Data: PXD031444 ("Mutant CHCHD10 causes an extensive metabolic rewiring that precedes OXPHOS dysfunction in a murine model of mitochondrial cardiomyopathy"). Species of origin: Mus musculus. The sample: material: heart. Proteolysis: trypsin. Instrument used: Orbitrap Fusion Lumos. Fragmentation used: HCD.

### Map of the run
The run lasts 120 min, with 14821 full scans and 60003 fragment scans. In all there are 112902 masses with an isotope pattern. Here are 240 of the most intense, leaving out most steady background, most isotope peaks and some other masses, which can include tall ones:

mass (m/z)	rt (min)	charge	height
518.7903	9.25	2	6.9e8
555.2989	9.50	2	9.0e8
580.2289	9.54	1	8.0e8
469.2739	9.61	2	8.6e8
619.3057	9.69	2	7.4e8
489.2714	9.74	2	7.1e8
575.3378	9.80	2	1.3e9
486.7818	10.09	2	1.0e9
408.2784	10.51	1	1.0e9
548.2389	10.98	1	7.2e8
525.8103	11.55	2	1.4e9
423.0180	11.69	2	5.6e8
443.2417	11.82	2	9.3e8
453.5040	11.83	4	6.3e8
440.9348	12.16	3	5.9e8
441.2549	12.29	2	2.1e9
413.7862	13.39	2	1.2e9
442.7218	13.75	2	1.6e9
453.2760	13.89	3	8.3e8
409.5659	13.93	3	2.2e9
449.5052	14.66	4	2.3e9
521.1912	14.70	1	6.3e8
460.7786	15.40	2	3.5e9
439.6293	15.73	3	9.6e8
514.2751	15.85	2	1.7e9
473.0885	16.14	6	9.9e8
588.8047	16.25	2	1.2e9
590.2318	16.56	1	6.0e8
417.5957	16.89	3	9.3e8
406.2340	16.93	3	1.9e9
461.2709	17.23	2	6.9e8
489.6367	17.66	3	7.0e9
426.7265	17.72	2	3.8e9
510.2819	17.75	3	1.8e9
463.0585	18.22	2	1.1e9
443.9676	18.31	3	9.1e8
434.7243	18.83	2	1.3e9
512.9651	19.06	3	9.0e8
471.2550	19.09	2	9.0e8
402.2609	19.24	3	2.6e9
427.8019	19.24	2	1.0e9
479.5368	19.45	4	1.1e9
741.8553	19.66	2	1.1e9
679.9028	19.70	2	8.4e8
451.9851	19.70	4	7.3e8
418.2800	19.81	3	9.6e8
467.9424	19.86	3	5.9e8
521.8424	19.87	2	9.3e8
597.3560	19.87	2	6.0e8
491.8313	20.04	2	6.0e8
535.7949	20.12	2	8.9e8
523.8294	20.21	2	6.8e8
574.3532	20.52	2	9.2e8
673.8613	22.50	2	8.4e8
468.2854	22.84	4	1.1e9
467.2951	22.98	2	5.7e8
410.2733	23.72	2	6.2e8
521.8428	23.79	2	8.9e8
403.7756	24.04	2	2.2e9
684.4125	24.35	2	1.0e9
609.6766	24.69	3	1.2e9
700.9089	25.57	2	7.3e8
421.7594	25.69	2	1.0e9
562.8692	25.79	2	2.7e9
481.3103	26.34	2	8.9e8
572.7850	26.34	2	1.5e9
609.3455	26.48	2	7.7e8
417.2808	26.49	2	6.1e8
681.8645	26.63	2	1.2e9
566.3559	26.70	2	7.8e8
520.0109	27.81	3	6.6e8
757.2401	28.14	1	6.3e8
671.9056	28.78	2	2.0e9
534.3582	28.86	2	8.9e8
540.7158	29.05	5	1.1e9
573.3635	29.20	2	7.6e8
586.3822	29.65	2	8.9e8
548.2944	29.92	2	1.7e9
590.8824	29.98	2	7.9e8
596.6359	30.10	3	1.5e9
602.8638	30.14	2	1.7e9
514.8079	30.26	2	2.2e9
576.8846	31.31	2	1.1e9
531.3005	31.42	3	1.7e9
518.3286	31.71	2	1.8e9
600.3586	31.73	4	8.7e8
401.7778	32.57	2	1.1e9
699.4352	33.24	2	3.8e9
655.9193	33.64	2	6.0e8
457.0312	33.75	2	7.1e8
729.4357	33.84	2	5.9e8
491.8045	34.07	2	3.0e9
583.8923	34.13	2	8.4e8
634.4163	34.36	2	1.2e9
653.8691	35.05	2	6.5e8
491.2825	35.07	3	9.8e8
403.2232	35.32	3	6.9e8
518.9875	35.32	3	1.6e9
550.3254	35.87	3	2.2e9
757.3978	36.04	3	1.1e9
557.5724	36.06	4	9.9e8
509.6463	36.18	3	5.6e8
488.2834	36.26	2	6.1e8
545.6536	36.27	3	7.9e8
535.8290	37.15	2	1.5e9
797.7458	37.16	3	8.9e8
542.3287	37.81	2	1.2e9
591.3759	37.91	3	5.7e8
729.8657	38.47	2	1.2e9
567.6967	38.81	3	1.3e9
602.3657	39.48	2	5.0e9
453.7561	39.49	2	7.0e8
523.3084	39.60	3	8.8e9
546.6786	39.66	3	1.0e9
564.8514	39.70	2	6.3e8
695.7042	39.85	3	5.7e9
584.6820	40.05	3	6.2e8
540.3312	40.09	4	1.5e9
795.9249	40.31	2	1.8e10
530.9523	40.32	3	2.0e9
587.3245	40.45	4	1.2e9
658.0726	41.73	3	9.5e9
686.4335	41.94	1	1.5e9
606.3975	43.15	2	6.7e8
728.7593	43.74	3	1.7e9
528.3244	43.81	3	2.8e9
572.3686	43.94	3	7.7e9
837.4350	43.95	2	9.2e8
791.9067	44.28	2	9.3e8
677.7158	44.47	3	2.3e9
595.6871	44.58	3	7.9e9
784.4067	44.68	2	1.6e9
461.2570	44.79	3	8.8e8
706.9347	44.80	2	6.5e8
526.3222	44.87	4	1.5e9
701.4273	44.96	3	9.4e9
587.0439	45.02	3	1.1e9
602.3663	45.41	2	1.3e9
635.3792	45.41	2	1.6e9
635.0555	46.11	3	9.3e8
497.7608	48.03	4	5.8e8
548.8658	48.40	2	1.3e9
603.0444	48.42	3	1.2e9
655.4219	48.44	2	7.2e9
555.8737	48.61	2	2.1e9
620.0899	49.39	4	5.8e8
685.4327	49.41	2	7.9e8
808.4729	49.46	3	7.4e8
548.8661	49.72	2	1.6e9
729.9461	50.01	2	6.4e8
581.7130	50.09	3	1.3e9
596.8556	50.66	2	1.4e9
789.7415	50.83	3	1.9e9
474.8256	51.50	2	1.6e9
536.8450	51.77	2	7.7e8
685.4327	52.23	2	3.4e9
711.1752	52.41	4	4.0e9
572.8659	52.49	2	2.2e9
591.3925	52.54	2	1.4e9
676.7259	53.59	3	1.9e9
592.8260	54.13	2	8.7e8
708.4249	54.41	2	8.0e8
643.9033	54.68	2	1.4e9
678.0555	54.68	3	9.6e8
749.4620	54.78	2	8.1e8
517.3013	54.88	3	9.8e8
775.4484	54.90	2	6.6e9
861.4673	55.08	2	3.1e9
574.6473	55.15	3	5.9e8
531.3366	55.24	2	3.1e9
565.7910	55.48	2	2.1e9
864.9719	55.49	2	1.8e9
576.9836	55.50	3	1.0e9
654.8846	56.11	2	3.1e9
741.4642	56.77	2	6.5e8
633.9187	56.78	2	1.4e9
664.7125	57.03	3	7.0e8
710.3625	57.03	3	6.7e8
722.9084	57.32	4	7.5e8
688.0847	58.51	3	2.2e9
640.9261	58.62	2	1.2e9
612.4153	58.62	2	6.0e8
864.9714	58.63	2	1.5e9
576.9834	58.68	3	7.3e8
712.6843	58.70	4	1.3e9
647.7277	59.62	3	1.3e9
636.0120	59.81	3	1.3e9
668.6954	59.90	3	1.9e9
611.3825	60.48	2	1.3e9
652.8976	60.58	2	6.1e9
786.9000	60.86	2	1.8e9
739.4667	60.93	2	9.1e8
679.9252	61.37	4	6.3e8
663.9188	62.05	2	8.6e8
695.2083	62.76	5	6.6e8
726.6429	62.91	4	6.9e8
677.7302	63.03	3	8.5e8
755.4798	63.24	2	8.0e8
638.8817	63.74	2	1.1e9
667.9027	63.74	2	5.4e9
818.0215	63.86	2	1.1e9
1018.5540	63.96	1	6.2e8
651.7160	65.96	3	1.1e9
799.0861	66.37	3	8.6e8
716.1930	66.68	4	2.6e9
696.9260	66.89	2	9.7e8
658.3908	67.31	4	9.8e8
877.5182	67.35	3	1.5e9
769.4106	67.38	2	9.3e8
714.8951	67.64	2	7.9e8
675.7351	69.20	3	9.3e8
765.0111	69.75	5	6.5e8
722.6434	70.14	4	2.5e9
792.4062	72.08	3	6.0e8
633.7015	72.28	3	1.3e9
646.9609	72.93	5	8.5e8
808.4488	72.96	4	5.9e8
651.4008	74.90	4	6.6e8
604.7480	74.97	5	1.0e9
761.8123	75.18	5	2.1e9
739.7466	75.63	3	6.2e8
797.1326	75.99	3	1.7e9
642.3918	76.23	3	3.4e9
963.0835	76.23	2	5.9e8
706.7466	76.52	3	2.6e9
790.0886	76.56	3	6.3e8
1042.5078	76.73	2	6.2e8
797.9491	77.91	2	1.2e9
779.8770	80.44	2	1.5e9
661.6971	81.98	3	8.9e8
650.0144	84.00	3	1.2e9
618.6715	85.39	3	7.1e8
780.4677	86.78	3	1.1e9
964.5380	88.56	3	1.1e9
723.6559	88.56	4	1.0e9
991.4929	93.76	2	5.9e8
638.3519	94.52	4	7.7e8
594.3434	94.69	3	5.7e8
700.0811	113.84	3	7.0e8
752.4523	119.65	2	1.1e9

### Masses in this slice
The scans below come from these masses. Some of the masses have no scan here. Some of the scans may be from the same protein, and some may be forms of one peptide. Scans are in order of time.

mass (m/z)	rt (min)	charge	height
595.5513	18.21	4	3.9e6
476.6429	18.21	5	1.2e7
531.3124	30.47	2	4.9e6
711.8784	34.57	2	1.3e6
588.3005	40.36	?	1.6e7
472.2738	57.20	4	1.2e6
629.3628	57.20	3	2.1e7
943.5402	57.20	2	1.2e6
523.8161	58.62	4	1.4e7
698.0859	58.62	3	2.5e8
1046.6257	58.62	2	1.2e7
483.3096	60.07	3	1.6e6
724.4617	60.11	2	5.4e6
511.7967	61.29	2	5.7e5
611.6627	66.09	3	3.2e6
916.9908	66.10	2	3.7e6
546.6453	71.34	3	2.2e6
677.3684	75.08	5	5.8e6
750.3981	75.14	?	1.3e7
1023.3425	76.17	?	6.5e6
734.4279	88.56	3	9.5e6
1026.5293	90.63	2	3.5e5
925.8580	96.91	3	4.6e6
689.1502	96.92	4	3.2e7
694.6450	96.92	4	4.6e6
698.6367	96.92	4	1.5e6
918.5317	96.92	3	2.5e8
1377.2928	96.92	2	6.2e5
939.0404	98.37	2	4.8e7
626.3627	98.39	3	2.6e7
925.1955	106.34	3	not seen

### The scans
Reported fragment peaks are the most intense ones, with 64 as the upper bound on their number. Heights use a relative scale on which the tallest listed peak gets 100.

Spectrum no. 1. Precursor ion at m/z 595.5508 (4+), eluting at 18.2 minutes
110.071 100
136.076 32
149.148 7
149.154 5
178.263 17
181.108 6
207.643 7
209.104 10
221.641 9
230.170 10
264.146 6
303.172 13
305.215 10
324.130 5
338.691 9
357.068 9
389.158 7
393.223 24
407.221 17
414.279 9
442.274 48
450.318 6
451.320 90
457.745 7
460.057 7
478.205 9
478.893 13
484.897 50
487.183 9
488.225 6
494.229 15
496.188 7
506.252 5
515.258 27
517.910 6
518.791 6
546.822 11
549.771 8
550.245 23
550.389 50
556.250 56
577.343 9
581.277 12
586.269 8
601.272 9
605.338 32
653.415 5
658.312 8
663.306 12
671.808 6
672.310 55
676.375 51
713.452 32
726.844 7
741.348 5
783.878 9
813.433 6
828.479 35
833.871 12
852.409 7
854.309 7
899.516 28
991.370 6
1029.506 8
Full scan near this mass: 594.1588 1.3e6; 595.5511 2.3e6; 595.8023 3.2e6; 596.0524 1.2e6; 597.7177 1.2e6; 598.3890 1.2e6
Peptide call: (tmtpro)-HYAHTDC(cam)PGHADYVK(tmtpro) (0.99)
Protein: Elongation factor Tu, mitochondrial (Tufm, Q8BFR5)
Ion assignments:
- 110.071: imm(H)
- 136.076: imm(Y)
- 181.108: internal AH-CO
- 209.104: internal AH
- 221.641: b1 2+
- 303.172: b2 2+
- 305.215: intact tag
- 324.130: internal HAD
- 338.691: b3 2+
- 407.221: b4 2+
- 414.279: a1
- 442.274: b1
- 451.320: y1
- 457.745: b5 2+
- 478.205: internal PGHAD
- 494.229: b10 3+
- 506.252: b6-H2O 2+
- 515.258: b6 2+
- 517.910: b11 3+
- 518.791: y6 2+
- 550.389: y2
- 556.250: b12 3+
- 577.343: a2
- 586.269: b7-H2O 2+
- 605.338: b2
- 663.306: b9-H2O 2+
- 672.310: b9 2+
- 676.375: b3
- 713.452: y3
- 783.878: y11 2+
- 813.433: b4
- 828.479: y4
- 833.871: b12 2+
- 852.409: y12 2+
- 899.516: y5
- 1029.506: b6

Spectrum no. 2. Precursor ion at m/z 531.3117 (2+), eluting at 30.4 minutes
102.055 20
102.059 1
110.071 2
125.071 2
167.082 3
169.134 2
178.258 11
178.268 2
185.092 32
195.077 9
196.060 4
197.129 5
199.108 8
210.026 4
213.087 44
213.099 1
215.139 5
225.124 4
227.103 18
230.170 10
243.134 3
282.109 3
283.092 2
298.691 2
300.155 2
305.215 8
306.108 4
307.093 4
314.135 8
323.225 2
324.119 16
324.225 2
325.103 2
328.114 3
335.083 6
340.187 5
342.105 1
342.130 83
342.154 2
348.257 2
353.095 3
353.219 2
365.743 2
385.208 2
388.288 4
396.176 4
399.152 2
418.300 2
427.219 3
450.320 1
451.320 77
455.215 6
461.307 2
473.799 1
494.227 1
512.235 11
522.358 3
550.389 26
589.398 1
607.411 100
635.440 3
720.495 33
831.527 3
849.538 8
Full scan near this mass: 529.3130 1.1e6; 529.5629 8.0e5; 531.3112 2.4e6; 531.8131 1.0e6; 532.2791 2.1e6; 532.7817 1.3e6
Peptide call: DPELGVK(tmtpro) (0.99)
Protein: Elongation factor Tu, mitochondrial (Tufm, Q8BFR5)
Ion assignments:
- 102.055: imm(E)
- 185.092: a2
- 195.077: b2-H2O
- 199.108: internal PE-CO
- 213.087: b2
- 215.139: internal EL-CO
- 225.124: internal EL-H2O
- 227.103: internal PE
- 243.134: internal EL
- 300.155: internal ELG
- 305.215: intact tag
- 314.135: a3
- 324.119: b3-H2O
- 340.187: internal PEL
- 342.130: b3
- 427.219: a4
- 451.320: y1
- 455.215: b4
- 473.799: y6 2+
- 494.227: b5-H2O
- 512.235: b5
- 550.389: y2
- 589.398: y3-H2O
- 607.411: y3
- 720.495: y4
- 831.527: y5-H2O
- 849.538: y5

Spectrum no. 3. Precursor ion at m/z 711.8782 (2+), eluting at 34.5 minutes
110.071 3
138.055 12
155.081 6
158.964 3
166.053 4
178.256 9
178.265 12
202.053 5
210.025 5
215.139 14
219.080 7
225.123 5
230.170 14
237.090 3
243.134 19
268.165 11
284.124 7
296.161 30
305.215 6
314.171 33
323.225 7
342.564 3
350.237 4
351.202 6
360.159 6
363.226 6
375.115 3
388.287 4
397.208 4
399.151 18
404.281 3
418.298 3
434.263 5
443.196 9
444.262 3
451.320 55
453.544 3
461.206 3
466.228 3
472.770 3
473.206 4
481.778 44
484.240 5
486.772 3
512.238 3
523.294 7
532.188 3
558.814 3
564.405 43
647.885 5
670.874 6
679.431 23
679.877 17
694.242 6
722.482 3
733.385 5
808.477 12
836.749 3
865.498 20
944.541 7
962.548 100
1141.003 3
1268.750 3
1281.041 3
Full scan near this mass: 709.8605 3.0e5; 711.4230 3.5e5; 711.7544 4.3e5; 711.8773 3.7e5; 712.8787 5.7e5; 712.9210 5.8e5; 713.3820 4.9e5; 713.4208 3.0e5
Peptide call: ELAM(ox)PGEDLK(tmtpro) (0.99)
Protein: Elongation factor Tu, mitochondrial (Tufm, Q8BFR5)
Ion assignments:
- 155.081: internal PG
- 215.139: a2
- 219.080: internal AM(ox)
- 225.123: b2-H2O
- 243.134: b2
- 284.124: internal PGE
- 296.161: b3-H2O
- 305.215: intact tag
- 314.171: b3
- 397.208: b4-CH4SO
- 399.151: internal PGED
- 443.196: b4-H2O
- 451.320: y1
- 461.206: b4
- 472.770: y6-H2O 2+
- 481.778: y6 2+
- 512.238: internal PGEDL
- 564.405: y2
- 679.431: y3
- 679.877: prec-CH4SO 2+
- 808.477: y4
- 865.498: y5
- 944.541: y6-H2O
- 962.548: y6

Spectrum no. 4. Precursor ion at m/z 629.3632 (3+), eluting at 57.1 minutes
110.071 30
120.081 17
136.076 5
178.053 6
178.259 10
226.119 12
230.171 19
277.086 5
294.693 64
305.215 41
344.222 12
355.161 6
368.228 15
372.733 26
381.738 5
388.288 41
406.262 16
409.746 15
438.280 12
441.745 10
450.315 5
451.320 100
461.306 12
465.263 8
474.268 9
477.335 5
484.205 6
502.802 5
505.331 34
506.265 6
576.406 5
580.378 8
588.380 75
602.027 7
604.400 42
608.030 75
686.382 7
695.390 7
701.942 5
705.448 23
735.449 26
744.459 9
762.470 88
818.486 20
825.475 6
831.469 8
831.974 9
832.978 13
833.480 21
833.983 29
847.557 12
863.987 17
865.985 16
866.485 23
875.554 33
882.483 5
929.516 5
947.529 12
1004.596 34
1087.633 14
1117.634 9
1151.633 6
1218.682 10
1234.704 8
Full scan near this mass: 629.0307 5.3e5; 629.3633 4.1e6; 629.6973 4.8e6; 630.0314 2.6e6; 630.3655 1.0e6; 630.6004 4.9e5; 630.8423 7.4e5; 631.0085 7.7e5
Peptide call: (tmtpro)-TVVTGIEM(ox)FHK(tmtpro) (0.99)
Protein: Elongation factor Tu, mitochondrial (Tufm, Q8BFR5)
Ion assignments:
- 110.071: imm(H)
- 120.081: imm(F)
- 277.086: internal EM(ox)
- 294.693: y2 2+
- 305.215: intact tag
- 368.228: y3 2+
- 406.262: b1
- 409.746: y4-CH4SO 2+
- 441.745: y4 2+
- 451.320: y1
- 474.268: y5-CH4SO 2+
- 477.335: a2
- 505.331: b2
- 506.265: y5 2+
- 576.406: a3
- 588.380: y2
- 604.400: b3
- 608.030: prec-CH4SO 3+
- 705.448: b4
- 735.449: y3
- 744.459: b5-H2O
- 762.470: b5
- 818.486: y4-CH4SO
- 847.557: a6
- 875.554: b6
- 882.483: y4
- 947.529: y5-CH4SO
- 1004.596: b7
- 1087.633: b8-CH4SO
- 1117.634: y7-CH4SO
- 1151.633: b8
- 1218.682: y8-CH4SO
- 1234.704: b9-CH4SO

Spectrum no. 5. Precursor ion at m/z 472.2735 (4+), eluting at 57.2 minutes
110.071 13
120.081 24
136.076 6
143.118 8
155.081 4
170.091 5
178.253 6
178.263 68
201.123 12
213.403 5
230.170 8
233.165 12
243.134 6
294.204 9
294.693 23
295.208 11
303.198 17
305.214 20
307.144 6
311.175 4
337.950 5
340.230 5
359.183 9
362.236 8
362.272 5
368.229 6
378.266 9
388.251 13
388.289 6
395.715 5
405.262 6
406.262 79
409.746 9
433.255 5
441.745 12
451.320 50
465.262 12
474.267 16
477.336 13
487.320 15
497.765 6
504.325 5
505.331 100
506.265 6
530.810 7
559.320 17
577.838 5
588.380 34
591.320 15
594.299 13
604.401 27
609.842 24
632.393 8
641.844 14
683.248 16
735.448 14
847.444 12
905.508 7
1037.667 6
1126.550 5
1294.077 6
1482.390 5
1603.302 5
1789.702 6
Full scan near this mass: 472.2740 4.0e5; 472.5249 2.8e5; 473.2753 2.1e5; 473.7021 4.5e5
The same neutral mass as scan 4, at another charge and at about the same time. The peaks in common include scan 4's b3, y1, y2, y2 2+, y3, y3 2+, y4 2+ and y5 2+.
Peptide call: (tmtpro)-TVVTGIEM(ox)FHK(tmtpro) (0.99)
Protein: Elongation factor Tu, mitochondrial (Tufm, Q8BFR5)
Ion assignments:
- 110.071: imm(H)
- 120.081: imm(F)
- 201.123: internal VT
- 243.134: internal IE
- 294.693: y2 2+
- 305.214: intact tag
- 368.229: y3 2+
- 378.266: a1
- 406.262: b1
- 409.746: y4-CH4SO 2+
- 441.745: y4 2+
- 451.320: y1
- 474.267: y5-CH4SO 2+
- 477.336: a2
- 487.320: b2-H2O
- 505.331: b2
- 506.265: y5 2+
- 559.320: y7-CH4SO 2+
- 588.380: y2
- 591.320: y7 2+
- 604.401: b3
- 609.842: y8-CH4SO 2+
- 641.844: y8 2+
- 735.448: y3

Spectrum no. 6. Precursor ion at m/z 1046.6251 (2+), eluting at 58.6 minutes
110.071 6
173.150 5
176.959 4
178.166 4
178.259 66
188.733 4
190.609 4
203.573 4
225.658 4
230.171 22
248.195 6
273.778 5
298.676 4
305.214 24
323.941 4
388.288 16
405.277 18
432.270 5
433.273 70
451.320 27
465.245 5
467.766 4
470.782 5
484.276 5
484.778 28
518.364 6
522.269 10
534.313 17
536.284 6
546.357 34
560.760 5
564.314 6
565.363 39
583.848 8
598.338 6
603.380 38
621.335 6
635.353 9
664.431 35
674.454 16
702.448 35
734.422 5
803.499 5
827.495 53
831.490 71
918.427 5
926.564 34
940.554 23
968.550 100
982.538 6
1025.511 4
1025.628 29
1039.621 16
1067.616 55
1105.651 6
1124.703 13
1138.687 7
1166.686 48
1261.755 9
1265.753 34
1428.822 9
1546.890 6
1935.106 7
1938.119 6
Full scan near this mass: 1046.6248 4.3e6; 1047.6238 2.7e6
Peptide call: (tmtpro)-QIGVEHVVVYVNK(tmtpro) (0.99)
Protein: Elongation factor Tu, mitochondrial (Tufm, Q8BFR5)
Ion assignments:
- 110.071: imm(H)
- 305.214: intact tag
- 405.277: a1
- 433.273: b1
- 451.320: y1
- 465.245: internal VEHV
- 484.778: b6 2+
- 518.364: a2
- 534.313: b7 2+
- 546.357: b2
- 565.363: y2
- 583.848: b8 2+
- 603.380: b3
- 664.431: y3
- 674.454: a4
- 702.448: b4
- 803.499: a5
- 827.495: y4
- 831.490: b5
- 926.564: y5
- 940.554: a6
- 968.550: b6
- 1025.628: y6
- 1039.621: a7
- 1067.616: b7
- 1124.703: y7
- 1138.687: a8
- 1166.686: b8
- 1261.755: y8
- 1265.753: b9
- 1428.822: b10
- 1546.890: y11

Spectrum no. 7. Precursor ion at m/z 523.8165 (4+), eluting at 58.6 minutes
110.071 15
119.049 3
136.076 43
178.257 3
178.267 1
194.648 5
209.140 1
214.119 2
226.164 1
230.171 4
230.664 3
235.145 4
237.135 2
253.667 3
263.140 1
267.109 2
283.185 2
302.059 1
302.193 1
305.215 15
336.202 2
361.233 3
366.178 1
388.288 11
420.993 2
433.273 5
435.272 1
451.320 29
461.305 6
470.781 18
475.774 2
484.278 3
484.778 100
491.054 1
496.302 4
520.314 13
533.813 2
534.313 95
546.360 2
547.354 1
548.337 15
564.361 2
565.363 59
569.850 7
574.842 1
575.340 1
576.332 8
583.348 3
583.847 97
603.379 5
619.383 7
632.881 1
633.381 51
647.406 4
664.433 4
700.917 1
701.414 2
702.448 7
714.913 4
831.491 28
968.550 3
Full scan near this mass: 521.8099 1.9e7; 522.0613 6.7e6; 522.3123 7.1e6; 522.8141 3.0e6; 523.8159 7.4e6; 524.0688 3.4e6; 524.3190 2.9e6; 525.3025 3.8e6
Same neutral mass as scan 6, in a different charge state and at about the same time. The peaks in common include scan 6's b5, b6, b6 2+, b7 2+, b8 2+, y1, y2 and y3.
Peptide call: (tmtpro)-QIGVEHVVVYVNK(tmtpro) (0.99)
Protein: Elongation factor Tu, mitochondrial (Tufm, Q8BFR5)
Ion assignments:
- 110.071: imm(H)
- 136.076: imm(Y)
- 209.140: internal HV-CO
- 214.119: internal VN
- 226.164: y1 2+
- 235.145: internal VY-CO
- 237.135: internal HV
- 263.140: internal VY
- 267.109: internal EH
- 283.185: y2 2+
- 305.215: intact tag
- 336.202: internal HVV
- 366.178: internal VEH
- 433.273: b1
- 435.272: internal HVVV
- 451.320: y1
- 475.774: b6-H2O 2+
- 484.778: b6 2+
- 534.313: b7 2+
- 546.360: b2
- 547.354: y2-H2O
- 548.337: y2-NH3
- 565.363: y2
- 574.842: b8-H2O 2+
- 575.340: b8-H2O 2+ isotope
- 583.847: b8 2+
- 603.379: b3
- 633.381: b9 2+
- 647.406: y3-NH3
- 664.433: y3
- 702.448: b4
- 714.913: b10 2+
- 831.491: b5
- 968.550: b6

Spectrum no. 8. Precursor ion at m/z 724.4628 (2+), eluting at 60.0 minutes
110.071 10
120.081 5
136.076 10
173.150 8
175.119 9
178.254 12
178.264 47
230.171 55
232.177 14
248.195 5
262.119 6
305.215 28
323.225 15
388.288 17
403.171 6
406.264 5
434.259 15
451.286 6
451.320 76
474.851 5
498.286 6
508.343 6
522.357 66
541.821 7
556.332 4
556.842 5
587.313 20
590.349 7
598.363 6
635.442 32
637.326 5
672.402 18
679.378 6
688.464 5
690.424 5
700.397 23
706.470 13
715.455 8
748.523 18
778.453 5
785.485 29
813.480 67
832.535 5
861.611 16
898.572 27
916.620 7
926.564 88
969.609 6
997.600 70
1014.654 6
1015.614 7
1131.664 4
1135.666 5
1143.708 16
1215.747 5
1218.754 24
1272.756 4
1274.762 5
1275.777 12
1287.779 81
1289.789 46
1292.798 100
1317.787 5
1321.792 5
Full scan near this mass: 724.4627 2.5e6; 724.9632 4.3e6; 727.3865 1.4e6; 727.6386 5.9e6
Peptide call: (tmtpro)-EH(ox)LLLAK(tmtpro) (0.90)
Protein: Elongation factor Tu, mitochondrial (Tufm, Q8BFR5)
Ion assignments:
- 110.071: imm(H)
- 305.215: intact tag
- 406.264: a1
- 434.259: b1
- 451.320: y1
- 522.357: y2
- 587.313: b2
- 635.442: y3
- 672.402: a3
- 700.397: b3
- 715.455: prec-H2O 2+
- 748.523: y4
- 785.485: a4
- 813.480: b4
- 861.611: y5
- 898.572: a5
- 926.564: b5
- 969.609: a6
- 997.600: b6

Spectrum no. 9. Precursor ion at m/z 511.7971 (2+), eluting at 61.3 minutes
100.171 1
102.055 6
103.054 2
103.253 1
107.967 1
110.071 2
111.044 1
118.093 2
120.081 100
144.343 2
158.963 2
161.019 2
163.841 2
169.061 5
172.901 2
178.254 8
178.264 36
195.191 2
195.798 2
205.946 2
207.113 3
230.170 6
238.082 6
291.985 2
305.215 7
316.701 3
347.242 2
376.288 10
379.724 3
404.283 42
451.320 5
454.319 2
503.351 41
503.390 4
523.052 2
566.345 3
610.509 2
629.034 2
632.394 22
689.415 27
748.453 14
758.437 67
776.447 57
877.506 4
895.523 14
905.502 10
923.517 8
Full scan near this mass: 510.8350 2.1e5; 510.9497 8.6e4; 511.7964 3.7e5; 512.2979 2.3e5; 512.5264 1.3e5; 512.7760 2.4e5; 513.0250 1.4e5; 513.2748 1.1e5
Peptide call: unassigned

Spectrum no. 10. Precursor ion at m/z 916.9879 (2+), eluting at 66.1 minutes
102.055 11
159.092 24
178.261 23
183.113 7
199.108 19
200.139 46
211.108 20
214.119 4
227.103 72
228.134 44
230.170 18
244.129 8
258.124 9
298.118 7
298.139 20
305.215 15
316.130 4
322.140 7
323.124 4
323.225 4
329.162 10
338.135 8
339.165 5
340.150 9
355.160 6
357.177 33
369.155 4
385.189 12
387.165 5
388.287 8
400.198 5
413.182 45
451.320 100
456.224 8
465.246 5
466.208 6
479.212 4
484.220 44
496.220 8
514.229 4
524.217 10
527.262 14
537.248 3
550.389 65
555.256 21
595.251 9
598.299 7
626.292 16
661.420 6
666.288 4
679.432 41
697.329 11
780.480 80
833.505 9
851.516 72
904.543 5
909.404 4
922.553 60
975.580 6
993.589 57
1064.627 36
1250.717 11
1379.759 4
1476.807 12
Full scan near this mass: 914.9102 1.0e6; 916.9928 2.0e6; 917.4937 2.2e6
Peptide call: NLEPEWAAAATEVK(tmtpro) (0.99)
Protein: Protein disulfide-isomerase A6 (Pdia6, Q922R8)
Ion assignments:
- 102.055: imm(E)
- 159.092: imm(W)
- 199.108: internal EP-CO
- 200.139: a2
- 211.108: b2-NH3
- 214.119: internal AAA
- 227.103: internal EP
- 228.134: b2
- 244.129: internal AAT
- 258.124: internal WA
- 298.118: internal EW-H2O
- 305.215: intact tag
- 316.130: internal EW
- 329.162: internal WAA
- 339.165: b3-H2O
- 340.150: b3-NH3
- 357.177: b3
- 369.155: internal EWA-H2O
- 387.165: internal EWA
- 400.198: internal WAAA
- 413.182: internal PEW
- 451.320: y1
- 484.220: internal PEWA
- 550.389: y2
- 555.256: internal PEWAA
- 626.292: internal PEWAAA
- 661.420: y3-H2O
- 679.432: y3
- 780.480: y4
- 833.505: y5-H2O
- 851.516: y5
- 904.543: y6-H2O
- 922.553: y6
- 975.580: y7-H2O
- 993.589: y7
- 1064.627: y8
- 1250.717: y9
- 1379.759: y10
- 1476.807: y11

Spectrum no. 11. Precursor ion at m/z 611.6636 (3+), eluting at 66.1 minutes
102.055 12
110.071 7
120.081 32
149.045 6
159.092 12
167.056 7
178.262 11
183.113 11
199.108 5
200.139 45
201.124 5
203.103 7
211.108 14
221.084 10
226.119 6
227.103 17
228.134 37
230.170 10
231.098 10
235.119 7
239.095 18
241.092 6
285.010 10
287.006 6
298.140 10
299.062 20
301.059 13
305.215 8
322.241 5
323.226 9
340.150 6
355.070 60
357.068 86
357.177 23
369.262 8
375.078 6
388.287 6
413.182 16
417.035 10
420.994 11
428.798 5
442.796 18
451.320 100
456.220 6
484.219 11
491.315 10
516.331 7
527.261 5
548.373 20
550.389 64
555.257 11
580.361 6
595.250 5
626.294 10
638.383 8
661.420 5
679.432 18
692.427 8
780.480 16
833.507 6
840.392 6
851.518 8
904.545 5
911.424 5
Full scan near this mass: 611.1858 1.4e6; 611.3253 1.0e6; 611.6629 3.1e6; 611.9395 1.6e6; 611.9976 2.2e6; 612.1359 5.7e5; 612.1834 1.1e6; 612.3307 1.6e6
The same neutral mass as scan 10, in a different charge state and at about the same time. The peaks in common include that scan's b2, b3, y1, y2, y3, y4 and y5.
Peptide call: NLEPEWAAAATEVK(tmtpro) (0.99)
Protein: Protein disulfide-isomerase A6 (Pdia6, Q922R8)
Ion assignments:
- 102.055: imm(E)
- 159.092: imm(W)
- 200.139: a2
- 211.108: b2-NH3
- 228.134: b2
- 305.215: intact tag
- 340.150: b3-NH3
- 357.177: b3
- 413.182: internal PEW
- 451.320: y1
- 484.219: internal PEWA
- 550.389: y2
- 555.257: internal PEWAA
- 626.294: internal PEWAAA
- 661.420: y3-H2O
- 679.432: y3
- 780.480: y4
- 833.507: y5-H2O
- 840.392: b7
- 851.518: y5
- 904.545: y6-H2O
- 911.424: b8

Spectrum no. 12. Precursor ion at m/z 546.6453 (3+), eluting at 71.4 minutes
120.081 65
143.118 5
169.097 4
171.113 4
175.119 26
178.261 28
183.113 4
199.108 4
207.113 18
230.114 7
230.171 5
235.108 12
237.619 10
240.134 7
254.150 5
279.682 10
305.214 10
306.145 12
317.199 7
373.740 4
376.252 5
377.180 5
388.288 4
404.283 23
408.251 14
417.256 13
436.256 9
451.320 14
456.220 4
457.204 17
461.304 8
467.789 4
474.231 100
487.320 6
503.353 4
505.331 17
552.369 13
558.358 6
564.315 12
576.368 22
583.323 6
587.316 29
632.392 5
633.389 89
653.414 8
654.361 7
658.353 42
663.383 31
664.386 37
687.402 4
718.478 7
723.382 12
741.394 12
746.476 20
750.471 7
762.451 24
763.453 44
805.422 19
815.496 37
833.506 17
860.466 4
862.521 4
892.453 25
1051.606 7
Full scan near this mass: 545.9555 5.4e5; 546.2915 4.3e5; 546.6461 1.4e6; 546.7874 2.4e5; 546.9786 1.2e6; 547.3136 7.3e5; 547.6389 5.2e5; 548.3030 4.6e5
Peptide call: (tmtpro)-VTAGISFAIPSDR (0.99)
Protein: Serine protease HTRA2, mitochondrial (Htra2, Q9JIY5) (or a close relative)
Ion assignments:
- 120.081: imm(F)
- 143.118: internal GI-CO
- 171.113: internal GI
- 175.119: y1
- 207.113: internal SF-CO
- 230.114: internal TAG
- 235.108: internal SF
- 237.619: y4 2+
- 305.214: intact tag
- 306.145: internal SFA
- 377.180: y3
- 404.283: b1
- 456.220: y4-H2O
- 457.204: y4-NH3
- 474.231: y4
- 487.320: b2-H2O
- 505.331: b2
- 558.358: b3-H2O
- 576.368: b3
- 587.316: y5
- 633.389: b4
- 658.353: y6
- 718.478: a5
- 746.476: b5
- 805.422: y7
- 815.496: b6-H2O
- 833.506: b6
- 892.453: y8
- 1051.606: b8

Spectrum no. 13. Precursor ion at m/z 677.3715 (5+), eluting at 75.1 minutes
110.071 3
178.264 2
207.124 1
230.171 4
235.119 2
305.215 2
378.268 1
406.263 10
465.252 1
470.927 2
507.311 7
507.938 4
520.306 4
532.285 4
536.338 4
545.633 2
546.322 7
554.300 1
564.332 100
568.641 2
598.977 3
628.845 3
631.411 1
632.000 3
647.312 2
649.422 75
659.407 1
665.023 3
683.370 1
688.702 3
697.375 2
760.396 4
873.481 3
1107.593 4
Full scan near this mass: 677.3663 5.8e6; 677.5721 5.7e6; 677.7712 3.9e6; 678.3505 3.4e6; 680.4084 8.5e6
Peptide call: (tmtpro)-K(tmtpro)TC(cam)EEHQLC(cam)VVAVLPHILDTGAAGR (0.99)
Protein: Protein disulfide-isomerase A6 (Pdia6, Q922R8)
Ion assignments:
- 110.071: imm(H)
- 207.124: internal PH-CO
- 235.119: internal PH
- 305.215: intact tag
- 465.252: b6 3+
- 507.938: b7 3+
- 532.285: y6
- 545.633: b8 3+
- 554.300: y11 2+
- 598.977: b9 3+
- 628.845: b5 2+
- 632.000: b10 3+
- 647.312: y7
- 665.023: b11 3+
- 688.702: b12 3+
- 697.375: b6 2+
- 760.396: y8
- 873.481: y9
- 1107.593: y11

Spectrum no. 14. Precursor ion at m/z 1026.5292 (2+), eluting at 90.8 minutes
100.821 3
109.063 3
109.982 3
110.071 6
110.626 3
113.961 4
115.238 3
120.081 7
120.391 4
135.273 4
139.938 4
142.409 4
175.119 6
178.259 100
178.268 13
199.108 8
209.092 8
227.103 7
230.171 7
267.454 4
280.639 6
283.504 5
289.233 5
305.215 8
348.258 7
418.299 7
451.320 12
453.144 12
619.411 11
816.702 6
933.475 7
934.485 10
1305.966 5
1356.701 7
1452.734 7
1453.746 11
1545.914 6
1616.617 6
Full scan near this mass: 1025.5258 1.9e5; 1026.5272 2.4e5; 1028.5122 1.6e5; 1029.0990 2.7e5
Peptide call: unknown

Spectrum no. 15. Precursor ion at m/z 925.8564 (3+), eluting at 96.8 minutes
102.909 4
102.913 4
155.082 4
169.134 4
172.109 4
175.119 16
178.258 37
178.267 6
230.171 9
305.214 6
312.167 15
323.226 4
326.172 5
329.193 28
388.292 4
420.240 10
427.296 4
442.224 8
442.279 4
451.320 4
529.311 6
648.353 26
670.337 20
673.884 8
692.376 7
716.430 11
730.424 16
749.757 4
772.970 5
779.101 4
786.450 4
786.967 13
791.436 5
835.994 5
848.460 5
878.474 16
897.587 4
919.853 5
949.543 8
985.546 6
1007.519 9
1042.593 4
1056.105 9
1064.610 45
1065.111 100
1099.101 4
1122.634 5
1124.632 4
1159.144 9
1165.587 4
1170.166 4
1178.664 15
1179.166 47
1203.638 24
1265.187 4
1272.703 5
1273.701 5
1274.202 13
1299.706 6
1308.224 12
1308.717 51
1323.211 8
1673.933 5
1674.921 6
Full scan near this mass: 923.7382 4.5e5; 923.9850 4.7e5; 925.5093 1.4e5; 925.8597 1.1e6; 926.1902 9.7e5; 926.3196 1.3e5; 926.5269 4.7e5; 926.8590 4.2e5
Peptide call: (tmtpro)-DLDK(tmtpro)PFLLPVESVYSIPGR plus a sodium ion in place of a proton (+21.982 Da), site not determined (0.90)
Protein: Elongation factor Tu, mitochondrial (Tufm, Q8BFR5)
Ion assignments:
- 175.119: y1
- 305.214: intact tag
- 312.167: y3-NH3
- 326.172: internal PVE
- 329.193: y3
- 420.240: b1
- 442.279: y4
- 529.311: y5
- 670.337: b3
- 673.884: b6 2+
- 692.376: y6
- 730.424: b7 2+
- 786.967: b8 2+
- 791.436: y7
- 878.474: y8
- 919.853: prec-H2O 3+
- 949.543: b11 2+
- 1007.519: y9
- 1042.593: b13 2+
- 1159.144: b15-NH3 2+
- 1170.166: y18-NH3 2+
- 1178.664: y18 2+
- 1203.638: y11
- 1272.703: b17 2+
- 1299.706: y12-NH3
- 1673.933: y15

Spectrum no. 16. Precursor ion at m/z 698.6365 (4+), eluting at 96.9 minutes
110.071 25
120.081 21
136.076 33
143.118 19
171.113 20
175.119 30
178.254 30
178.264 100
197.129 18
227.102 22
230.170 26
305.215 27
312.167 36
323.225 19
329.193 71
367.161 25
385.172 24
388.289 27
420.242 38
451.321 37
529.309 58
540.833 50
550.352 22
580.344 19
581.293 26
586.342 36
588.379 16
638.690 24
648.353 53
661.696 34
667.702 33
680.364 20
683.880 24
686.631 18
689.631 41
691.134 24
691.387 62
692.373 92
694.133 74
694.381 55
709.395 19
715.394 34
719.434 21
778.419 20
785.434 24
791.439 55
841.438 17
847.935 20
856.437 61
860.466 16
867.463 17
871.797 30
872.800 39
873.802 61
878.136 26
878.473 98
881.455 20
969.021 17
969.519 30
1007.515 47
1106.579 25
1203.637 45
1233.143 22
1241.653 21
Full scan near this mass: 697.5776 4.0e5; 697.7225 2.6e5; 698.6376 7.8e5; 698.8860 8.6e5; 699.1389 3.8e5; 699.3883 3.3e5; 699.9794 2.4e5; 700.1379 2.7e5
Peptide call: no confident match

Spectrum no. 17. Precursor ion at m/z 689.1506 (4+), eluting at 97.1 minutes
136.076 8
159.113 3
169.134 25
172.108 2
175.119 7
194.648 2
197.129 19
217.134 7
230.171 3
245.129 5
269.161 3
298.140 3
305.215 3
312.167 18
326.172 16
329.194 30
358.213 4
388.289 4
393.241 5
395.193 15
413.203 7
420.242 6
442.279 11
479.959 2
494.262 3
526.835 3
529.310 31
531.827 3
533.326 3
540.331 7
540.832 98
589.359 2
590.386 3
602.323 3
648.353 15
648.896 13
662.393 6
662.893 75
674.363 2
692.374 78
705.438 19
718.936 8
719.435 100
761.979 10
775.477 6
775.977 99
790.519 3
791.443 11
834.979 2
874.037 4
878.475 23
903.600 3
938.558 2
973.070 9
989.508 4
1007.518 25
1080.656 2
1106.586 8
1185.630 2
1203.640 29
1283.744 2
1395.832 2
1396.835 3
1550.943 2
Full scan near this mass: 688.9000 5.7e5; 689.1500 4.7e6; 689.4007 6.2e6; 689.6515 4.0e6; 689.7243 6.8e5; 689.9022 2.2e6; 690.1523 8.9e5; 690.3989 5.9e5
Compared with scan 15, the neutral mass is about 21.97 Da lighter. Shared peaks include that scan's y3, y4, y5, y6, y7, y8, y9 and y11. Shifted by that mass, divided by the ion's charge: scan 15's b3 to 648.353, b6 2+ to 662.893, b7 2+ to 719.435, b8 2+ to 775.977, b11 2+ to 938.558.
Peptide call: (tmtpro)-DLDK(tmtpro)PFLLPVESVYSIPGR (0.99)
Protein: Elongation factor Tu, mitochondrial (Tufm, Q8BFR5)
Ion assignments:
- 136.076: imm(Y)
- 169.134: internal PV-CO
- 175.119: y1
- 197.129: internal PV
- 217.134: internal PF-CO
- 245.129: internal PF
- 305.215: intact tag
- 312.167: y3-NH3
- 326.172: internal PVE
- 329.194: y3
- 358.213: internal PFL
- 413.203: internal PVES
- 420.242: b1
- 442.279: y4
- 529.310: y5
- 531.827: b4-H2O 2+
- 533.326: b2
- 540.832: b4 2+
- 589.359: b5 2+
- 602.323: y11 2+
- 648.353: b3
- 662.893: b6 2+
- 674.363: y6-H2O
- 692.374: y6
- 719.435: b7 2+
- 775.977: b8 2+
- 790.519: internal K(tmtpro)PFL
- 791.443: y7
- 874.037: b10 2+
- 878.475: y8
- 938.558: b11 2+
- 973.070: b12-H2O 2+
- 989.508: y9-H2O
- 1007.518: y9
- 1080.656: b4
- 1106.586: y10
- 1185.630: y11-H2O
- 1203.640: y11
- 1550.943: b8

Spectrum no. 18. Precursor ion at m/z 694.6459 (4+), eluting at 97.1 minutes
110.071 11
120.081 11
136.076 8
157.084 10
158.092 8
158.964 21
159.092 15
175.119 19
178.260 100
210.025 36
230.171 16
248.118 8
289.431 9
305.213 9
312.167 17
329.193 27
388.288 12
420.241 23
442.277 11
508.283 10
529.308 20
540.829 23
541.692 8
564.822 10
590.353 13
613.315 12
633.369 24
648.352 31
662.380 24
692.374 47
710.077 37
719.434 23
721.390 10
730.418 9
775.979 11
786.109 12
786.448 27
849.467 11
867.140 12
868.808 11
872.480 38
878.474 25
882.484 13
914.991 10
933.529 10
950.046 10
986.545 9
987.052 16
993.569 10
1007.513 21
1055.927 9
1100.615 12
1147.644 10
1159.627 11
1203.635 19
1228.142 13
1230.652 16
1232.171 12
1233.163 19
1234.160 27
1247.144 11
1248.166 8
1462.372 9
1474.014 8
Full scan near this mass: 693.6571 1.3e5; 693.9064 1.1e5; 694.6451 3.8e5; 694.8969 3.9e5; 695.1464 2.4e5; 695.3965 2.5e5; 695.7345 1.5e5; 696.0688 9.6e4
The same neutral mass as scan 15, at another charge and at about the same time. A modification may sit on another residue here, which would move the fragments between the two sites. Shared peaks include that scan's b1, y1, y3, y4, y5, y6 and y8.
Peptide call: (tmtpro)-DLDK(tmtpro)PFLLPVESVYSIPGR, carrying a sodium ion in place of a proton (+21.982 Da) at an undetermined site (0.90)
Protein: Elongation factor Tu, mitochondrial (Tufm, Q8BFR5)
Ion assignments:
- 120.081: imm(F)
- 136.076: imm(Y)
- 158.092: y1-NH3
- 175.119: y1
- 305.213: intact tag
- 312.167: y3-NH3
- 329.193: y3
- 420.241: b1
- 442.277: y4
- 529.308: y5
- 540.829: b4 2+
- 613.315: y11 2+
- 648.352: b3
- 692.374: y6
- 710.077: y16 3+
- 719.434: b7 2+
- 775.979: b8 2+
- 786.109: y18 3+
- 786.448: y18 3+ isotope
- 878.474: y8

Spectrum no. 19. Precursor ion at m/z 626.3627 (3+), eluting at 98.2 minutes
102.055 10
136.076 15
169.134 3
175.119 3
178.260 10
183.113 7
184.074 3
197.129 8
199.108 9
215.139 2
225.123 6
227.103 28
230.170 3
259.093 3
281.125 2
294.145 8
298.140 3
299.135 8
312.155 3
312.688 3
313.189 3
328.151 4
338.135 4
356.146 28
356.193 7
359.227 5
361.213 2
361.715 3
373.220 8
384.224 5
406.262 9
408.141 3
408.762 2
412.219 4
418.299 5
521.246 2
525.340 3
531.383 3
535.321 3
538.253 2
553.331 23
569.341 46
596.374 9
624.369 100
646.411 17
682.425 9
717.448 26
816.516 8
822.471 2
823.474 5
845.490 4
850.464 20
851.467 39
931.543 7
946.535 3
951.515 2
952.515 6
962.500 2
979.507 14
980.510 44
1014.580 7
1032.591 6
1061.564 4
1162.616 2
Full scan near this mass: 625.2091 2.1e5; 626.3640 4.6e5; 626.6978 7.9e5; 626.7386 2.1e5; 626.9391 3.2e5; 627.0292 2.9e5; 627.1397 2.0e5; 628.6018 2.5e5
Peptide call: (tmtpro)-LLDAVDTYIPVPTR (0.99)
Protein: Elongation factor Tu, mitochondrial (Tufm, Q8BFR5)
Ion assignments:
- 136.076: imm(Y)
- 175.119: y1
- 356.193: y3-NH3
- 373.220: y3
- 418.299: b1
- 531.383: b2
- 569.341: y5
- 646.411: b3
- 682.425: y6
- 717.448: b4
- 816.516: b5
- 845.490: y7
- 931.543: b6
- 946.535: y8
- 1014.580: b7-H2O
- 1032.591: b7
- 1061.564: y9

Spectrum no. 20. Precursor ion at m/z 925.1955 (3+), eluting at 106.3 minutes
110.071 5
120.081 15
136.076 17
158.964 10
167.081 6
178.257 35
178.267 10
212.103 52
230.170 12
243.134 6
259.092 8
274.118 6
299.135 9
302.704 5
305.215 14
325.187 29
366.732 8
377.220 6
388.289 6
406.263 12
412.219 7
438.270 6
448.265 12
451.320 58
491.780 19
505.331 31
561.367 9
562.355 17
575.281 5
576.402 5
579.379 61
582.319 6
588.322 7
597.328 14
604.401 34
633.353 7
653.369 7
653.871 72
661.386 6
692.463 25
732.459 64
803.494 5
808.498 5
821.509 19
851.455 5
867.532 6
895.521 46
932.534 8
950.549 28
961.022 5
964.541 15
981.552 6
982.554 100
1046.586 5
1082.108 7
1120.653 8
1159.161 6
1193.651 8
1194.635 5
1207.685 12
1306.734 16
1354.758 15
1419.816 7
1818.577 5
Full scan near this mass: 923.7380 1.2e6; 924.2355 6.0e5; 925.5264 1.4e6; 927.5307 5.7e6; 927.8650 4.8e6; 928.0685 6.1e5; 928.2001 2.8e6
Peptide call: (tmtpro)-TVVQYSPNLIFSGIEEIQK(tmtpro) (0.99)
Protein: Integrin alpha-1 (Itga1, Q3V3R4)
Ion assignments:
- 120.081: imm(F)
- 136.076: imm(Y)
- 212.103: internal PN
- 243.134: internal IE
- 259.092: internal EE
- 299.135: internal SPN
- 305.215: intact tag
- 325.187: internal PNL
- 406.263: b1
- 412.219: internal SPNL
- 438.270: internal PNLI
- 451.320: y1
- 505.331: b2
- 561.367: y2-H2O
- 562.355: y2-NH3
- 576.402: a3
- 579.379: y2
- 604.401: b3
- 692.463: y3
- 732.459: b4
- 803.494: y4-H2O
- 821.509: y4
- 867.532: a5
- 895.521: b5
- 932.534: y5-H2O
- 950.549: y5
- 964.541: b6-H2O
- 982.554: b6
- 1120.653: y7
- 1193.651: b8
- 1207.685: y8
- 1306.734: b9
- 1354.758: y9
- 1419.816: b10

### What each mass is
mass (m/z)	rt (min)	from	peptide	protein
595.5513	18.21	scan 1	(tmtpro)-HYAHTDC(cam)PGHADYVK(tmtpro)	Tufm
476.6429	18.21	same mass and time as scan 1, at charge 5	(tmtpro)-HYAHTDC(cam)PGHADYVK(tmtpro)	Tufm
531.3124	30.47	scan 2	DPELGVK(tmtpro)	Tufm
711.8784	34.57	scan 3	ELAM(ox)PGEDLK(tmtpro)	Tufm
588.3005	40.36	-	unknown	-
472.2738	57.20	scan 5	(tmtpro)-TVVTGIEM(ox)FHK(tmtpro)	Tufm
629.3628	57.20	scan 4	(tmtpro)-TVVTGIEM(ox)FHK(tmtpro)	Tufm
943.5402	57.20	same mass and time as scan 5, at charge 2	(tmtpro)-TVVTGIEM(ox)FHK(tmtpro)	Tufm
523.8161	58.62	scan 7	(tmtpro)-QIGVEHVVVYVNK(tmtpro)	Tufm
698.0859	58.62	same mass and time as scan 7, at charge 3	(tmtpro)-QIGVEHVVVYVNK(tmtpro)	Tufm
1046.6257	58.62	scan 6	(tmtpro)-QIGVEHVVVYVNK(tmtpro)	Tufm
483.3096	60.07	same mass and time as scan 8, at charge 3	(tmtpro)-EH(ox)LLLAK(tmtpro)	Tufm
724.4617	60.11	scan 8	(tmtpro)-EH(ox)LLLAK(tmtpro)	Tufm
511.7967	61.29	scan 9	unknown	-
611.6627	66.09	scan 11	NLEPEWAAAATEVK(tmtpro)	Pdia6
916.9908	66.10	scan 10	NLEPEWAAAATEVK(tmtpro)	Pdia6
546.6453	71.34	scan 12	(tmtpro)-VTAGISFAIPSDR	Htra2 (or a close relative)
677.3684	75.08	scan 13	(tmtpro)-K(tmtpro)TC(cam)EEHQLC(cam)VVAVLPHILDTGAAGR	Pdia6
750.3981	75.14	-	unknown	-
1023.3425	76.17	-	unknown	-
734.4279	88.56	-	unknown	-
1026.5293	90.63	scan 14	unknown	-
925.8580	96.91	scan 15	(tmtpro)-DLDK(tmtpro)PFLLPVESVYSIPGR, carrying a sodium ion in place of a proton (+21.982 Da) at an undetermined site	Tufm
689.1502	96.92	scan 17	(tmtpro)-DLDK(tmtpro)PFLLPVESVYSIPGR	Tufm
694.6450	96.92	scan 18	(tmtpro)-DLDK(tmtpro)PFLLPVESVYSIPGR + a sodium ion in place of a proton (+21.982 Da) (site open)	Tufm
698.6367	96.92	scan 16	unknown	-
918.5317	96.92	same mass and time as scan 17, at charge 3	(tmtpro)-DLDK(tmtpro)PFLLPVESVYSIPGR	Tufm
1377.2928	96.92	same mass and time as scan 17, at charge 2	(tmtpro)-DLDK(tmtpro)PFLLPVESVYSIPGR	Tufm
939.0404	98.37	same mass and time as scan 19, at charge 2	(tmtpro)-LLDAVDTYIPVPTR	Tufm
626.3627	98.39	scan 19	(tmtpro)-LLDAVDTYIPVPTR	Tufm
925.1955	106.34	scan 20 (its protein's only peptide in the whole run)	(tmtpro)-TVVQYSPNLIFSGIEEIQK(tmtpro)	Itga1 (rests on one peptide)

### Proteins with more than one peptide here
- Scans 1, 2, 3, 4, 5, 6, 7, 8, 15, 17, 18 and 19: 8 peptides of Elongation factor Tu, mitochondrial (Tufm, Q8BFR5). These scans cover residues 121-135, 163-182, 228-234, 239-271, 301-311 and 396-405 of its 452 residues.
- Scans 10, 11 and 13: 2 peptides of Protein disulfide-isomerase A6 (Pdia6, Q922R8). These scans cover residues 195-208 and 289-313 of its 440 residues.